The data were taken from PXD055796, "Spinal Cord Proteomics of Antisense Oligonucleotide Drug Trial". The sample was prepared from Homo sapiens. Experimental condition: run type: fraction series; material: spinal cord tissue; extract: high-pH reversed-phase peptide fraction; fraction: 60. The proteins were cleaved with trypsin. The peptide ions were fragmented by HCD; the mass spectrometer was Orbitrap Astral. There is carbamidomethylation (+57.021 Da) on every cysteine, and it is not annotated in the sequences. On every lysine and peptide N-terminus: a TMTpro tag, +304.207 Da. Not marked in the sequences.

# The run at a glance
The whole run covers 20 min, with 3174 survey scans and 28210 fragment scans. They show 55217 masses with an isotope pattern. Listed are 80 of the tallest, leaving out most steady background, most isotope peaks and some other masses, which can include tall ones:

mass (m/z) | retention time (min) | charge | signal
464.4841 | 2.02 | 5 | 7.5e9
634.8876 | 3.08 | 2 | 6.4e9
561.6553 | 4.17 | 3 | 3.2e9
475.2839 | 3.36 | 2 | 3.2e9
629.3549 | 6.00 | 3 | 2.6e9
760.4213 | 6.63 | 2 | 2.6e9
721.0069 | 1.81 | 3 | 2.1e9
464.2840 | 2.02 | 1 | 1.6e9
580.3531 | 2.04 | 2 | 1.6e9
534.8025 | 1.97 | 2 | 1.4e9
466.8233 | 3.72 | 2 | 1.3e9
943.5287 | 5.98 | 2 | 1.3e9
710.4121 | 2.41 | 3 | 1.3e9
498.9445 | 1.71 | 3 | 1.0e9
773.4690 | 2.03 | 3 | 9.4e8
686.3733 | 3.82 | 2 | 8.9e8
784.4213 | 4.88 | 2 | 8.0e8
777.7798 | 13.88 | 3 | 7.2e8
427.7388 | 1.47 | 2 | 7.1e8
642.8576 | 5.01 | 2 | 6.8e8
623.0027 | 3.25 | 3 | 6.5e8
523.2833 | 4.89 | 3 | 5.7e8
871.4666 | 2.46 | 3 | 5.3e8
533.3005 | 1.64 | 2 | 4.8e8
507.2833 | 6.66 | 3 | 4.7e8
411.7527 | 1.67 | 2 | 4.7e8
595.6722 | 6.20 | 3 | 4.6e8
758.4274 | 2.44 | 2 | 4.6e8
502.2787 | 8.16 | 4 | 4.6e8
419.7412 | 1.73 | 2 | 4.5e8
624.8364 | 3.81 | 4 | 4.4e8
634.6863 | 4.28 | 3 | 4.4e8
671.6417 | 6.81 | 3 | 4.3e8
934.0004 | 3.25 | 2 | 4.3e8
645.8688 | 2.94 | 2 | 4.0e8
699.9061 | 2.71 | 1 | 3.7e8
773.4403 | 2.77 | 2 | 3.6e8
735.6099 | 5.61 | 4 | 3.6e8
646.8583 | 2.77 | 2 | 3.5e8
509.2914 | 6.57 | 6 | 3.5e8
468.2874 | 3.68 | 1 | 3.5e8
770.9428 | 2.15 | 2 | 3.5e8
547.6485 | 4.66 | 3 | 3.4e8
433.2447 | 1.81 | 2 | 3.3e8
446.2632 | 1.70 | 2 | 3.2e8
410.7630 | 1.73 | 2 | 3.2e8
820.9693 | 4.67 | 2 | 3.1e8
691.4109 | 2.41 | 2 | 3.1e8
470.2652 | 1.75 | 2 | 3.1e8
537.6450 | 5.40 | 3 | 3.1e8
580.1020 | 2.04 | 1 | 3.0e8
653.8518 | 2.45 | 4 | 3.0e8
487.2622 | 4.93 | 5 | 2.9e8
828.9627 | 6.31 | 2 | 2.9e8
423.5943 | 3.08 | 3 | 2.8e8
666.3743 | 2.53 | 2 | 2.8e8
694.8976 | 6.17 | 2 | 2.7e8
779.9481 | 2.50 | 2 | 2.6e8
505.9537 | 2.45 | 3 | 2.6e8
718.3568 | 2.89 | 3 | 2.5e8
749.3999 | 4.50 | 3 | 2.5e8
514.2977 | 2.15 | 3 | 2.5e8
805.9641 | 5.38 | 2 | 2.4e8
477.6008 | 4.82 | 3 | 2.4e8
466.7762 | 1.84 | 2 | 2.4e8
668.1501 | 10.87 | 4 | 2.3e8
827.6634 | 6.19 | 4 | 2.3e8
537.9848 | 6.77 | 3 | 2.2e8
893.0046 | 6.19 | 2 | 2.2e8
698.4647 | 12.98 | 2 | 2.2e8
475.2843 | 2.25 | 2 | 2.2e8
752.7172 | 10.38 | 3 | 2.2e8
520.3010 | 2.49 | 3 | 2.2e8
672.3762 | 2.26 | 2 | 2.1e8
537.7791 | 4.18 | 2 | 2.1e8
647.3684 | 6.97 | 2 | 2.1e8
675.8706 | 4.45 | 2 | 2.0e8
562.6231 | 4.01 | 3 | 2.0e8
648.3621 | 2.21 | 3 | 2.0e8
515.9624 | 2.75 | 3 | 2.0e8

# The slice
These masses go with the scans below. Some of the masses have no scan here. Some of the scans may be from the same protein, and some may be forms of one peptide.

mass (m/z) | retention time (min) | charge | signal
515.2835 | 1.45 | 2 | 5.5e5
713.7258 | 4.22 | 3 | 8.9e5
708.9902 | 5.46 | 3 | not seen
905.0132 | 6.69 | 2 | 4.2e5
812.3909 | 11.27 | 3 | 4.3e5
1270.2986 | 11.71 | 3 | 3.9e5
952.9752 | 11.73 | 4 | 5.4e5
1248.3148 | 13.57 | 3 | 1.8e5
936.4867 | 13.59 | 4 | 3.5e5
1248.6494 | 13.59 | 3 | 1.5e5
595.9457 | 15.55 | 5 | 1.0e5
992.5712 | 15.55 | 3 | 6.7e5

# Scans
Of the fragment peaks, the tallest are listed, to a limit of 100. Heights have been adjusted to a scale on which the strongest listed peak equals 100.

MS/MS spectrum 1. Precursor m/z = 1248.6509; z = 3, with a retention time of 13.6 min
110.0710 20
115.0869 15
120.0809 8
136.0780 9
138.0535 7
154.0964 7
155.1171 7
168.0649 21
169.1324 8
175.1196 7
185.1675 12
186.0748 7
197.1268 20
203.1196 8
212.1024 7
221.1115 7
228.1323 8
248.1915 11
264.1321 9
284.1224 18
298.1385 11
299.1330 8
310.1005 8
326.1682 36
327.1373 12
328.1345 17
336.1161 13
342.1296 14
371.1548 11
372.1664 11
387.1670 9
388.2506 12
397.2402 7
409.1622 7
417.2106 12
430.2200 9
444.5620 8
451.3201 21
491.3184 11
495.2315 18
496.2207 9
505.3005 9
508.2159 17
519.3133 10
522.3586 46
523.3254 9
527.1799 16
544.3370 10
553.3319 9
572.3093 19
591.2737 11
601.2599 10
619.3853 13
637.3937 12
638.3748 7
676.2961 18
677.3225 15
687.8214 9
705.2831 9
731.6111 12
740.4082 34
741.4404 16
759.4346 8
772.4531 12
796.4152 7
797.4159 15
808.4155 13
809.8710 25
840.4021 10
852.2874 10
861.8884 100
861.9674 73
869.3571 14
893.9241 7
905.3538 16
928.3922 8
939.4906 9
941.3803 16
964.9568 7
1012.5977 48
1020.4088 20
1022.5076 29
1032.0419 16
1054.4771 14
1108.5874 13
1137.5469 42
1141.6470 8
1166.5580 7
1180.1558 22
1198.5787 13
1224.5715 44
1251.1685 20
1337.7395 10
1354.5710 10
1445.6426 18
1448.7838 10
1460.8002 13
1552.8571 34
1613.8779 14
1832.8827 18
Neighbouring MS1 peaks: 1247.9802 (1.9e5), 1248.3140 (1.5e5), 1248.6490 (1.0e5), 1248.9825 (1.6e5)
Annotated peaks:
* 451.3201 = y1+
* 522.3586 = y2+
* 637.3937 = y3+
* 1012.5977 = y6+
* 1141.6470 = y7+
* 1337.7395 = y9+
* 1552.8571 = y11+
* 796.4152 = b4+
* 1022.5076 = b6+
* 1137.5469 = b7+
* 1224.5715 = b8+
* 619.3853 = y3-H2O+
* 1448.7838 = y10-NH3+
* 1251.1685 = y20-NH3++
* 1832.8827 = b14-NH3+
* 553.3319 = a2+
* 284.1224 = PAD internal
* 342.1296 = PED internal
* 371.1548 = DSPA internal
* 120.0809 = imm F
* 136.0780 = imm Y
* 797.4159 = b4+ isotope
Top hit: FETNPEDSPADQTLIVQSQPVEVIYDAK selected as M+2
Confidence: 0.90

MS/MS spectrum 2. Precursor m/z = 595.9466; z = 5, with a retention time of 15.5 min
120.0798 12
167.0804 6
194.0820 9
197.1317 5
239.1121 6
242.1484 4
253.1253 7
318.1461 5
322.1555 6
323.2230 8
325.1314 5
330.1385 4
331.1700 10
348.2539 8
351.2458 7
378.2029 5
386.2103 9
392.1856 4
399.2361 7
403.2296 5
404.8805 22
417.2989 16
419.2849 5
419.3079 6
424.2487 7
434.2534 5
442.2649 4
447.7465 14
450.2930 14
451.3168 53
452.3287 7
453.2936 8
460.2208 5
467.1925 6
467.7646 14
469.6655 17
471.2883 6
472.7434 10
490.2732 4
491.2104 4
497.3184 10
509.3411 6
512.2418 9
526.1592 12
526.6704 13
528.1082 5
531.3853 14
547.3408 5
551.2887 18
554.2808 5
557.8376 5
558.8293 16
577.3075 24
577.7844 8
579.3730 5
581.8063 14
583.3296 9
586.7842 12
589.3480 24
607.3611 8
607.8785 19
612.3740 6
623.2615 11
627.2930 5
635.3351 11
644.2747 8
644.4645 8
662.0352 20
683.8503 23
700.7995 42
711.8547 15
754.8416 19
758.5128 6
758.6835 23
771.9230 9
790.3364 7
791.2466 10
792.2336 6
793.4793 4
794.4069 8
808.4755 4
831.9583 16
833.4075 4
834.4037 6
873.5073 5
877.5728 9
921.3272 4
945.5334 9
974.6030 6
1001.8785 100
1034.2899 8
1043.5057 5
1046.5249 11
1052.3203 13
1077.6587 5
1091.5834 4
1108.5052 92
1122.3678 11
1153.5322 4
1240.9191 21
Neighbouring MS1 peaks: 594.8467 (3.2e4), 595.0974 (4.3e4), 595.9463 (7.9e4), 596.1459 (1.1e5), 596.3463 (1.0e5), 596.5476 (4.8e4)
Annotated peaks:
* 451.3168 = y1+
* 579.3730 = y2+
* 808.4755 = y4+
* 547.3408 = y7++
* 531.3853 = b2+
* 644.4645 = b3+
* 758.5128 = b5+
* 589.3480 = y8-NH3++
* 974.6030 = b7-H2O+
* 120.0798 = imm F
Top hit: IILGGFSQGGALSLYTALTTQQK
Confidence: 0.90

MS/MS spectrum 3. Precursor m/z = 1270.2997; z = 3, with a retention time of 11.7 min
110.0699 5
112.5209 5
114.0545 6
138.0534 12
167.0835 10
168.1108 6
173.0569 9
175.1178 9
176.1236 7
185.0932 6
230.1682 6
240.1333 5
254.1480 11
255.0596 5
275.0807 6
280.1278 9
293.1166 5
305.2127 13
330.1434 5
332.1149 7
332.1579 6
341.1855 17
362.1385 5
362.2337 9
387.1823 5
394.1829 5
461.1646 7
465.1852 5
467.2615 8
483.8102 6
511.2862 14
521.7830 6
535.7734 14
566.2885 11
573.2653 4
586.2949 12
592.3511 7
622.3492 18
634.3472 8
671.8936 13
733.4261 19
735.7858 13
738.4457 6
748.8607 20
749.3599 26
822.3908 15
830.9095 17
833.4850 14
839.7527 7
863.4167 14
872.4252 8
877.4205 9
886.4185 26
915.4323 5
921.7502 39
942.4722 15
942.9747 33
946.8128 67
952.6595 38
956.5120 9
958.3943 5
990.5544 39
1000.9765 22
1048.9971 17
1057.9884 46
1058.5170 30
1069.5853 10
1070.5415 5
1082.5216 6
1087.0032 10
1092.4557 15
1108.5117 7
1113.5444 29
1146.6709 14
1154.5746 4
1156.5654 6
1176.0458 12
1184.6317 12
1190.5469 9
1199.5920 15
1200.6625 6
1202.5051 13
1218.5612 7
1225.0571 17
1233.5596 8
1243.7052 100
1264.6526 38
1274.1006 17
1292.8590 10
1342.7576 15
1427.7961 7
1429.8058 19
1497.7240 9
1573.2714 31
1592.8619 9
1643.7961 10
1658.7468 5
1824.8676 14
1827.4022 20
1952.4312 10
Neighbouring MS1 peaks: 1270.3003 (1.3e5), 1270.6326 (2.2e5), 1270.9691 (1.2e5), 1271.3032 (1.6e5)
Annotated peaks:
* 175.1178 = y1+
* 634.3472 = y6+
* 733.4261 = y7+
* 990.5544 = y10+
* 1243.7052 = y13+
* 622.3492 = y13++
* 1342.7576 = y14+
* 671.8936 = y14++
* 1429.8058 = y15+
* 1592.8619 = y16+
* 1070.5415 = b6+
* 535.7734 = b6++
* 1199.5920 = b7+
* 748.8607 = b10++
* 1643.7961 = b11+
* 822.3908 = b11++
* 886.4185 = b12++
* 942.9747 = b13++
* 1057.9884 = b15++
* 1108.5117 = b16++
* 1233.5596 = b18++
* 877.4205 = b12-H2O++
* 1048.9971 = b15-H2O++
* 1225.0571 = b18-NH3++
* 1274.1006 = b19-H2O++
* 254.1480 = VPG internal
* 511.2862 = PGVGTV internal
* 573.2653 = PAEFQ internal
* 305.2127 = cleaved tag
* 749.3599 = b10++ isotope
Top hit: TSYREEEPAEFQIDDTYSVPGVGTVVSGTTLR selected as M+1
Confidence: 0.90

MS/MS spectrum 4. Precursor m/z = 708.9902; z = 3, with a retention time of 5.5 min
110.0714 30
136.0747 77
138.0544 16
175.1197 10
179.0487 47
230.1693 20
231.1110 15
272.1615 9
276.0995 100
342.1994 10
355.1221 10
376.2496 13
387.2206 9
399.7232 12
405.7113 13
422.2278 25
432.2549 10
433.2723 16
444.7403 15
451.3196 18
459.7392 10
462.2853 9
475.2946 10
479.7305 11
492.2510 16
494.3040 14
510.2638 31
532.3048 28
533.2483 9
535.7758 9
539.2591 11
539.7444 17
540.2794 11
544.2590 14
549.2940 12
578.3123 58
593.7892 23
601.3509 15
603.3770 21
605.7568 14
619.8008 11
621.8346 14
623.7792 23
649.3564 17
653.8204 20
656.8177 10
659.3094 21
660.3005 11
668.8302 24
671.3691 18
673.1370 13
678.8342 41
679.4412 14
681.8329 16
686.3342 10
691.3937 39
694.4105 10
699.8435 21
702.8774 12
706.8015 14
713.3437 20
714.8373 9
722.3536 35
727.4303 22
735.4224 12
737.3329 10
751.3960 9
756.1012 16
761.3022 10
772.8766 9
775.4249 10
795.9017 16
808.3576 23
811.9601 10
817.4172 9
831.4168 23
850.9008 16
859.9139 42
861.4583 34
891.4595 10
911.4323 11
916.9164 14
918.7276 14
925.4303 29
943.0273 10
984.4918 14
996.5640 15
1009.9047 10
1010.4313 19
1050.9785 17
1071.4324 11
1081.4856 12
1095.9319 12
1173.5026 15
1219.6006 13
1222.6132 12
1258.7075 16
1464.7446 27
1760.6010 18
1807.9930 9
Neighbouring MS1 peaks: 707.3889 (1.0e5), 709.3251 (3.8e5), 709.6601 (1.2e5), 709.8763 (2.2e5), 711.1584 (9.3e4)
Annotated peaks:
* 175.1197 = y1+
* 737.3329 = y6+
* 808.3576 = y7+
* 1010.4313 = y9+
* 1173.5026 = y10+
* 578.3123 = b3+
* 691.3937 = b4+
* 136.0747 = imm Y
Top hit: SGEITCYAMACTETAR
Confidence: 0.90

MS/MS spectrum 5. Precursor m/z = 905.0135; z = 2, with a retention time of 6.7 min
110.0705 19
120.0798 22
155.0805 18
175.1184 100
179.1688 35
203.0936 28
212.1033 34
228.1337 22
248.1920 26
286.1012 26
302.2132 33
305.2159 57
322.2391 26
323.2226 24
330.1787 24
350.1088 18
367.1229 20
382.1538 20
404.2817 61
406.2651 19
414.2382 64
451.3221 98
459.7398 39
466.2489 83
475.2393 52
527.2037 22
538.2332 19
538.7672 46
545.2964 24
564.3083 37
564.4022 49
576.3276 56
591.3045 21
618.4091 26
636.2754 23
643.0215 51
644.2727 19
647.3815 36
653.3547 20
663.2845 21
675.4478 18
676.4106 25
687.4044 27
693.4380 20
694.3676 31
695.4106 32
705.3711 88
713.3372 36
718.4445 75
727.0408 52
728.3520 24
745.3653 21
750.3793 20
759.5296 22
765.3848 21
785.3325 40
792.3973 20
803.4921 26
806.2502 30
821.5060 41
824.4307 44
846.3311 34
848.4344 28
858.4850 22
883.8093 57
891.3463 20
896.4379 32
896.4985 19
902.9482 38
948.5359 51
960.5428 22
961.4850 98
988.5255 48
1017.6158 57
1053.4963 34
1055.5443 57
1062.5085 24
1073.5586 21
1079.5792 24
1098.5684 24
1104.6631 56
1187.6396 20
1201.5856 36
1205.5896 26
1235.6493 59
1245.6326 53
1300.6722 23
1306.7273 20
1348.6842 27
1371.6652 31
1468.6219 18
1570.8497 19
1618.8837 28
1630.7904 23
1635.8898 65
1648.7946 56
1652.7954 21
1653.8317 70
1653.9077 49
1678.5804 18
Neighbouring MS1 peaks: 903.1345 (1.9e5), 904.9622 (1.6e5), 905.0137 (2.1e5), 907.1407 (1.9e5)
Annotated peaks:
* 451.3221 = y1+
* 564.4022 = y2+
* 693.4380 = y3+
* 821.5060 = y4+
* 1017.6158 = y6+
* 1104.6631 = y7+
* 404.2817 = b1+
* 576.3276 = b3+
* 705.3711 = b4+
* 792.3973 = b5+
* 988.5255 = b7+
* 1245.6326 = b9+
* 675.4478 = y3-H2O+
* 676.4106 = y3-NH3+
* 803.4921 = y4-H2O+
* 694.3676 = y10-H2O++
* 1098.5684 = b8-H2O+
* 896.4985 = precursor-NH3++
* 305.2159 = cleaved tag
Top hit: VGN[Deamidated]ESPVQELK
Confidence: 0.98

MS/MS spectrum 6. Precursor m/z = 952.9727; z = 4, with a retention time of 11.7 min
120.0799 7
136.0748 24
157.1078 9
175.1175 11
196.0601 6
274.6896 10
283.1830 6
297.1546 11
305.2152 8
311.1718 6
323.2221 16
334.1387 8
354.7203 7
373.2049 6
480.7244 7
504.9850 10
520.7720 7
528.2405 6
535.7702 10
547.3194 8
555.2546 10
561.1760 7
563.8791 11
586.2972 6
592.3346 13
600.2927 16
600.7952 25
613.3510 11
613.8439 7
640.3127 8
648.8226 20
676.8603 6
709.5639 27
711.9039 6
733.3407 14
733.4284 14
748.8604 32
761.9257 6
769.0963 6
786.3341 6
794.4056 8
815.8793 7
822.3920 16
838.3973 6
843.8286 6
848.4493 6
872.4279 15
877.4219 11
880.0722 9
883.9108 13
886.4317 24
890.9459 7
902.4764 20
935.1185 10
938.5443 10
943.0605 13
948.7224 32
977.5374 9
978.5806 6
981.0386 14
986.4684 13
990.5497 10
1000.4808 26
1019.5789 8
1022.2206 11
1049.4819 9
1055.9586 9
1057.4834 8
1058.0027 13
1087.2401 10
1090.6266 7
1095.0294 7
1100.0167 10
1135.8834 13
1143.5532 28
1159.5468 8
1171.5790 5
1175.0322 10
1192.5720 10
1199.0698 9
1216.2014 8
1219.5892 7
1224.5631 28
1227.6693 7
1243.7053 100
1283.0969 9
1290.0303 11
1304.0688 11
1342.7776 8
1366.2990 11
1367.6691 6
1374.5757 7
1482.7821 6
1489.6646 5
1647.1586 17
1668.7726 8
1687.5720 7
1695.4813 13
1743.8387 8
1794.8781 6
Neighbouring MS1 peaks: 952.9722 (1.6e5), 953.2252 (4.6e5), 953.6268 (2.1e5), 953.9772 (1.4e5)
Annotated peaks:
* 175.1175 = y1+
* 547.3194 = y5+
* 733.4284 = y7+
* 990.5497 = y10+
* 1243.7053 = y13+
* 1342.7776 = y14+
* 535.7702 = b6++
* 600.2927 = b7++
* 648.8226 = b8++
* 1367.6691 = b9+
* 748.8604 = b10++
* 822.3920 = b11++
* 886.4317 = b12++
* 1000.4808 = b14++
* 1058.0027 = b15++
* 1283.0969 = b19++
* 157.1078 = y1-H2O+
* 613.3510 = y13-H2O++
* 613.8439 = y13-NH3++
* 640.3127 = b8-NH3++
* 877.4219 = b12-H2O++
* 1049.4819 = b15-NH3++
* 1100.0167 = b16-NH3++
* 1224.5631 = b18-H2O++
* 311.1718 = PGVG internal
* 373.2049 = GTTL internal
* 120.0799 = imm F
* 136.0748 = imm Y
* 305.2152 = cleaved tag
* 600.7952 = b7++ isotope
Top hit: TSYREEEPAEFQIDDTYSVPGVGTVVSGTTLR selected as M+1
Confidence: 0.90

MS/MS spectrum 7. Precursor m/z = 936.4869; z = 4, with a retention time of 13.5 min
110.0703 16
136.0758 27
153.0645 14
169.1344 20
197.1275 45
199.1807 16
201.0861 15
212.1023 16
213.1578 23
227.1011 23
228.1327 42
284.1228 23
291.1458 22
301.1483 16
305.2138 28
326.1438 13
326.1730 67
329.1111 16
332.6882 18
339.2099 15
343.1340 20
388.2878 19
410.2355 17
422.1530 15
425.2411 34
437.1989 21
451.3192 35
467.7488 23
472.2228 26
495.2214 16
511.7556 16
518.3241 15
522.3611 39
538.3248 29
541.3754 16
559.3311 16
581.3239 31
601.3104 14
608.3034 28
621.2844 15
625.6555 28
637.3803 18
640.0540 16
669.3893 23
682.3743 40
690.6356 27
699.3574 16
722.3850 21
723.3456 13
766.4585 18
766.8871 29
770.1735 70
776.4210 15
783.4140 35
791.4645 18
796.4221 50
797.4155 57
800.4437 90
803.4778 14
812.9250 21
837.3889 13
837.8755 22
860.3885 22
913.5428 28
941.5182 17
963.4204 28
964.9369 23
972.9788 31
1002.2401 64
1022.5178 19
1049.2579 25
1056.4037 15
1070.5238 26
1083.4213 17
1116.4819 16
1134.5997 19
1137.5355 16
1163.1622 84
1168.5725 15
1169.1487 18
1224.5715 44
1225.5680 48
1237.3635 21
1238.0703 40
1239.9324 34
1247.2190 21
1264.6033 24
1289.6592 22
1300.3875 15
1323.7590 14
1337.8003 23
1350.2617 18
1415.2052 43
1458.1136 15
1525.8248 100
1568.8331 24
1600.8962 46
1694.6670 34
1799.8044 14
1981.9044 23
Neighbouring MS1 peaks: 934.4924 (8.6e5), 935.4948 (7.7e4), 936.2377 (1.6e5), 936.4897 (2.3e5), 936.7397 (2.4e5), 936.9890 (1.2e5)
Annotated peaks:
* 451.3192 = y1+
* 522.3611 = y2+
* 637.3803 = y3+
* 800.4437 = y4+
* 913.5428 = y5+
* 669.3893 = y9++
* 581.3239 = b2+
* 682.3743 = b3+
* 796.4221 = b4+
* 1022.5178 = b6+
* 1137.5355 = b7+
* 1224.5715 = b8+
* 783.4140 = y4-NH3+
* 136.0758 = imm Y
* 305.2138 = cleaved tag
* 1225.5680 = b8+ isotope
Top hit: FETNPEDSPADQTLIVQSQPVEVIYDAK selected as M+1
Confidence: 0.90

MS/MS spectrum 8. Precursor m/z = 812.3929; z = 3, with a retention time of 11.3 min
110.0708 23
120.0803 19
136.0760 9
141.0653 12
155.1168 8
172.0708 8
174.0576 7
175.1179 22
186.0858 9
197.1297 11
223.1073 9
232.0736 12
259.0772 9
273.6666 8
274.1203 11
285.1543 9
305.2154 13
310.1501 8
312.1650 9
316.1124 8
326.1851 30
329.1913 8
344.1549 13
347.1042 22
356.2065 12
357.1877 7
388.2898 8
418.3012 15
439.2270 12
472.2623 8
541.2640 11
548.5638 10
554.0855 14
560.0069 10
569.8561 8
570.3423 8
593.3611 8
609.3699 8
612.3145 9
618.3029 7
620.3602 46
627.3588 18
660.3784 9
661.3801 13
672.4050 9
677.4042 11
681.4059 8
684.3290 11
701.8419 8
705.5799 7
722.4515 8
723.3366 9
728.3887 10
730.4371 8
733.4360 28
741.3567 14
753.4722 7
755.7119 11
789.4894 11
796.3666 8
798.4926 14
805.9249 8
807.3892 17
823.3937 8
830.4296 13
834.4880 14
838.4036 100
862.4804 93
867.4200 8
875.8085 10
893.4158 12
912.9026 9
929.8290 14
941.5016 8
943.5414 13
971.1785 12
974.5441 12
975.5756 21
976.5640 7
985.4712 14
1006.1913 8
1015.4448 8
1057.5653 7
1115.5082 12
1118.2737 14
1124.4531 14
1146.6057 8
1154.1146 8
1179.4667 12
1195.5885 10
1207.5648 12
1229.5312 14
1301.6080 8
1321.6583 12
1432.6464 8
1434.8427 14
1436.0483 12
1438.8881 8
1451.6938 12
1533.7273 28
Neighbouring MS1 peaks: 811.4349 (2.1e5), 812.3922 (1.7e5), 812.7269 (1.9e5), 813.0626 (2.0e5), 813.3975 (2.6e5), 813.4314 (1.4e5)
Annotated peaks:
* 175.1179 = y1+
* 439.2270 = y3+
* 684.3290 = y6+
* 741.3567 = y7+
* 838.4036 = y8+
* 985.4712 = y9+
* 1229.5312 = y11+
* 418.3012 = b1+
* 620.3602 = b3+
* 733.4360 = b4+
* 862.4804 = b5+
* 975.5756 = b6+
* 1321.6583 = b9+
* 723.3366 = y7-H2O+
* 834.4880 = a5+
* 316.1124 = ADE internal
* 120.0803 = imm F
* 136.0760 = imm Y
* 305.2154 = cleaved tag
Top hit: ISDLEICADEFPGSSATYR
Confidence: 0.99

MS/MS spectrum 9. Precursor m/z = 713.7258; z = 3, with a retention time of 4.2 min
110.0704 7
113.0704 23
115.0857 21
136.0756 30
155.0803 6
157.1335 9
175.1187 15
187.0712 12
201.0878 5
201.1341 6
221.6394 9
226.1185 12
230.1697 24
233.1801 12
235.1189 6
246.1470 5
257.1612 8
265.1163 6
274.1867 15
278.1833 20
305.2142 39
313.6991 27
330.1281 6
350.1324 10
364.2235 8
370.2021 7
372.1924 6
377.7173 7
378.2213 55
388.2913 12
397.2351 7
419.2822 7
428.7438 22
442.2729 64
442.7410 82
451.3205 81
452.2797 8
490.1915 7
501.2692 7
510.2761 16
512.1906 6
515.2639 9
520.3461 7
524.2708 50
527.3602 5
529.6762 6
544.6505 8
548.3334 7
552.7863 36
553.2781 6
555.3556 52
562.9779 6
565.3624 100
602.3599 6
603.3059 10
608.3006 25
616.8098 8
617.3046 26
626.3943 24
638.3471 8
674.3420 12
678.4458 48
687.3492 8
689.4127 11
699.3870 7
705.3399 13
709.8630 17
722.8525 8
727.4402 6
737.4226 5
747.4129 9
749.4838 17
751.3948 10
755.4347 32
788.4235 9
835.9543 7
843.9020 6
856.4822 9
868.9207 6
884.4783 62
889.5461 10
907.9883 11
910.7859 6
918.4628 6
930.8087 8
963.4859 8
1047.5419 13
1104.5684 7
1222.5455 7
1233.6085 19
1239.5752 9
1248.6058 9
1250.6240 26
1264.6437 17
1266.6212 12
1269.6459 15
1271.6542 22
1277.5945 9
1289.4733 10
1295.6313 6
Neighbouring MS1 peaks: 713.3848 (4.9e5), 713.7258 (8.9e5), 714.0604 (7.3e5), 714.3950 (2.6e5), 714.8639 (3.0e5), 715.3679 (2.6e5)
Annotated peaks:
* 451.3205 = y1+
* 565.3624 = y2+
* 678.4458 = y3+
* 749.4838 = y4+
* 442.2729 = b1+
* 221.6394 = b1++
* 555.3556 = b2+
* 278.1833 = b2++
* 626.3943 = b3+
* 313.6991 = b3++
* 755.4347 = b4+
* 378.2213 = b4++
* 884.4783 = b5+
* 442.7410 = b5++
* 1047.5419 = b6+
* 524.2708 = b6++
* 1104.5684 = b7+
* 552.7863 = b7++
* 1233.6085 = b8+
* 617.3046 = b8++
* 548.3334 = y2-NH3+
* 737.4226 = b4-H2O+
* 515.2639 = b6-H2O++
* 608.3006 = b8-H2O++
* 527.3602 = a2+
* 727.4402 = a4+
* 856.4822 = a5+
* 187.0712 = GE internal
* 201.0878 = AE internal
* 330.1281 = AEE internal
* 350.1324 = EYG internal
* 110.0704 = imm H
* 136.0756 = imm Y
* 305.2142 = cleaved tag
Top hit: HLAEEYGERAINK selected as M+1
Confidence: 0.80
Other candidates: HLAEEYGERAIN[Deamidated]K - 0.05

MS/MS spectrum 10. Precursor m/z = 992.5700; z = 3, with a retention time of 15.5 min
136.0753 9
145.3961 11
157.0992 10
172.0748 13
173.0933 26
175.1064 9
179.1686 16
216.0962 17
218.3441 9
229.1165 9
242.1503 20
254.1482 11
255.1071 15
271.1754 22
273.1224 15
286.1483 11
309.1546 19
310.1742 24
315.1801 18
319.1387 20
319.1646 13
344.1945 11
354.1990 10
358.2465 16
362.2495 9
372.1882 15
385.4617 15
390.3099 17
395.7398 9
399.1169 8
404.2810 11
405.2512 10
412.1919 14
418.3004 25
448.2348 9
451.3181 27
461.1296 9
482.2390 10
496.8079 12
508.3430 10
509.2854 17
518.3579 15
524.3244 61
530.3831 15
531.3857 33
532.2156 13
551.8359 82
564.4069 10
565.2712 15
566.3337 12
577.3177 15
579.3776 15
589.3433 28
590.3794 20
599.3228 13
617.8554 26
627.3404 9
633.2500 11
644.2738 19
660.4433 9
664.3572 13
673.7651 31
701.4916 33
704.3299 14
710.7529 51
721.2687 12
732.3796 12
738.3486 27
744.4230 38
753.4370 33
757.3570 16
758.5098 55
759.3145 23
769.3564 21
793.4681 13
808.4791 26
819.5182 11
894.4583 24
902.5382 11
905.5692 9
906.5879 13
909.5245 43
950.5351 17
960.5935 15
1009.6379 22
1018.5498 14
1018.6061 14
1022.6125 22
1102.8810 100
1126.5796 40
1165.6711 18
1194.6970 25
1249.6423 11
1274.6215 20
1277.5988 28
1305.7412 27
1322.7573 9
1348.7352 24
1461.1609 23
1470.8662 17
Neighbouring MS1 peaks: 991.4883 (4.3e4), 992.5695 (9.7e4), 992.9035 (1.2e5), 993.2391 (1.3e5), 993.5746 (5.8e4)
Same neutral mass as scan 2, at another charge and at about the same time. Shared peaks include scan 2's b2+, b5+, y1+, y2+ and y4+.
Annotated peaks:
* 451.3181 = y1+
* 579.3776 = y2+
* 808.4791 = y4+
* 909.5245 = y5+
* 1022.6125 = y6+
* 1194.6970 = y8+
* 1470.8662 = y10+
* 418.3004 = b1+
* 531.3857 = b2+
* 701.4916 = b4+
* 758.5098 = b5+
* 905.5692 = b6+
* 1305.7412 = b11+
* 395.7398 = y4-H2O++
* 589.3433 = y8-NH3++
* 390.3099 = a1+
* 242.1503 = GAL internal
* 136.0753 = imm Y
Top hit: IILGGFSQGGALSLYTALTTQQK
Confidence: 0.99

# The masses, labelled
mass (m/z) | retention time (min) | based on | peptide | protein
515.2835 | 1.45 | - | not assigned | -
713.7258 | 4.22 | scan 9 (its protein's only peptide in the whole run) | HLAEEYGERAINK selected as M+1 (uncertain) | WDR44 (rests on one peptide)
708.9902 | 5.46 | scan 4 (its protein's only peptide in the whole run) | SGEITCYAMACTETAR | TDRD7 (rests on one peptide)
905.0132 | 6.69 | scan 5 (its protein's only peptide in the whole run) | VGN[Deamidated]ESPVQELK | WDR44 (rests on one peptide)
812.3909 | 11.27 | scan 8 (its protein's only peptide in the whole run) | ISDLEICADEFPGSSATYR | METTL2A (or a close relative) (rests on one peptide)
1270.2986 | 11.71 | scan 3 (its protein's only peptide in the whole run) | TSYREEEPAEFQIDDTYSVPGVGTVVSGTTLR selected as M+1 | GTPBP1 (rests on one peptide)
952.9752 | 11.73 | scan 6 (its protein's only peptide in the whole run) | TSYREEEPAEFQIDDTYSVPGVGTVVSGTTLR selected as M+1 | GTPBP1 (rests on one peptide)
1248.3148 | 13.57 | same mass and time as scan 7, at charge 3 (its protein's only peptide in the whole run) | FETNPEDSPADQTLIVQSQPVEVIYDAK selected as M+1 | VPS13C (rests on one peptide)
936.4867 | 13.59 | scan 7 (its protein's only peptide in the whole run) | FETNPEDSPADQTLIVQSQPVEVIYDAK selected as M+1 | VPS13C (rests on one peptide)
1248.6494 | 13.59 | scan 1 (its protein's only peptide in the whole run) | FETNPEDSPADQTLIVQSQPVEVIYDAK selected as M+2 | VPS13C (rests on one peptide)
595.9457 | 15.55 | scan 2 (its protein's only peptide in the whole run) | IILGGFSQGGALSLYTALTTQQK | LYPLA1 (rests on one peptide)
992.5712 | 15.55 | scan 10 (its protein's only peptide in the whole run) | IILGGFSQGGALSLYTALTTQQK | LYPLA1 (rests on one peptide)

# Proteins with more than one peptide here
- Scans 5 and 9: 2 peptides of WD repeat-containing protein 44 (WDR44, Q5JSH3). These scans cover residues 46-56 and 441-453 of its 913 residues.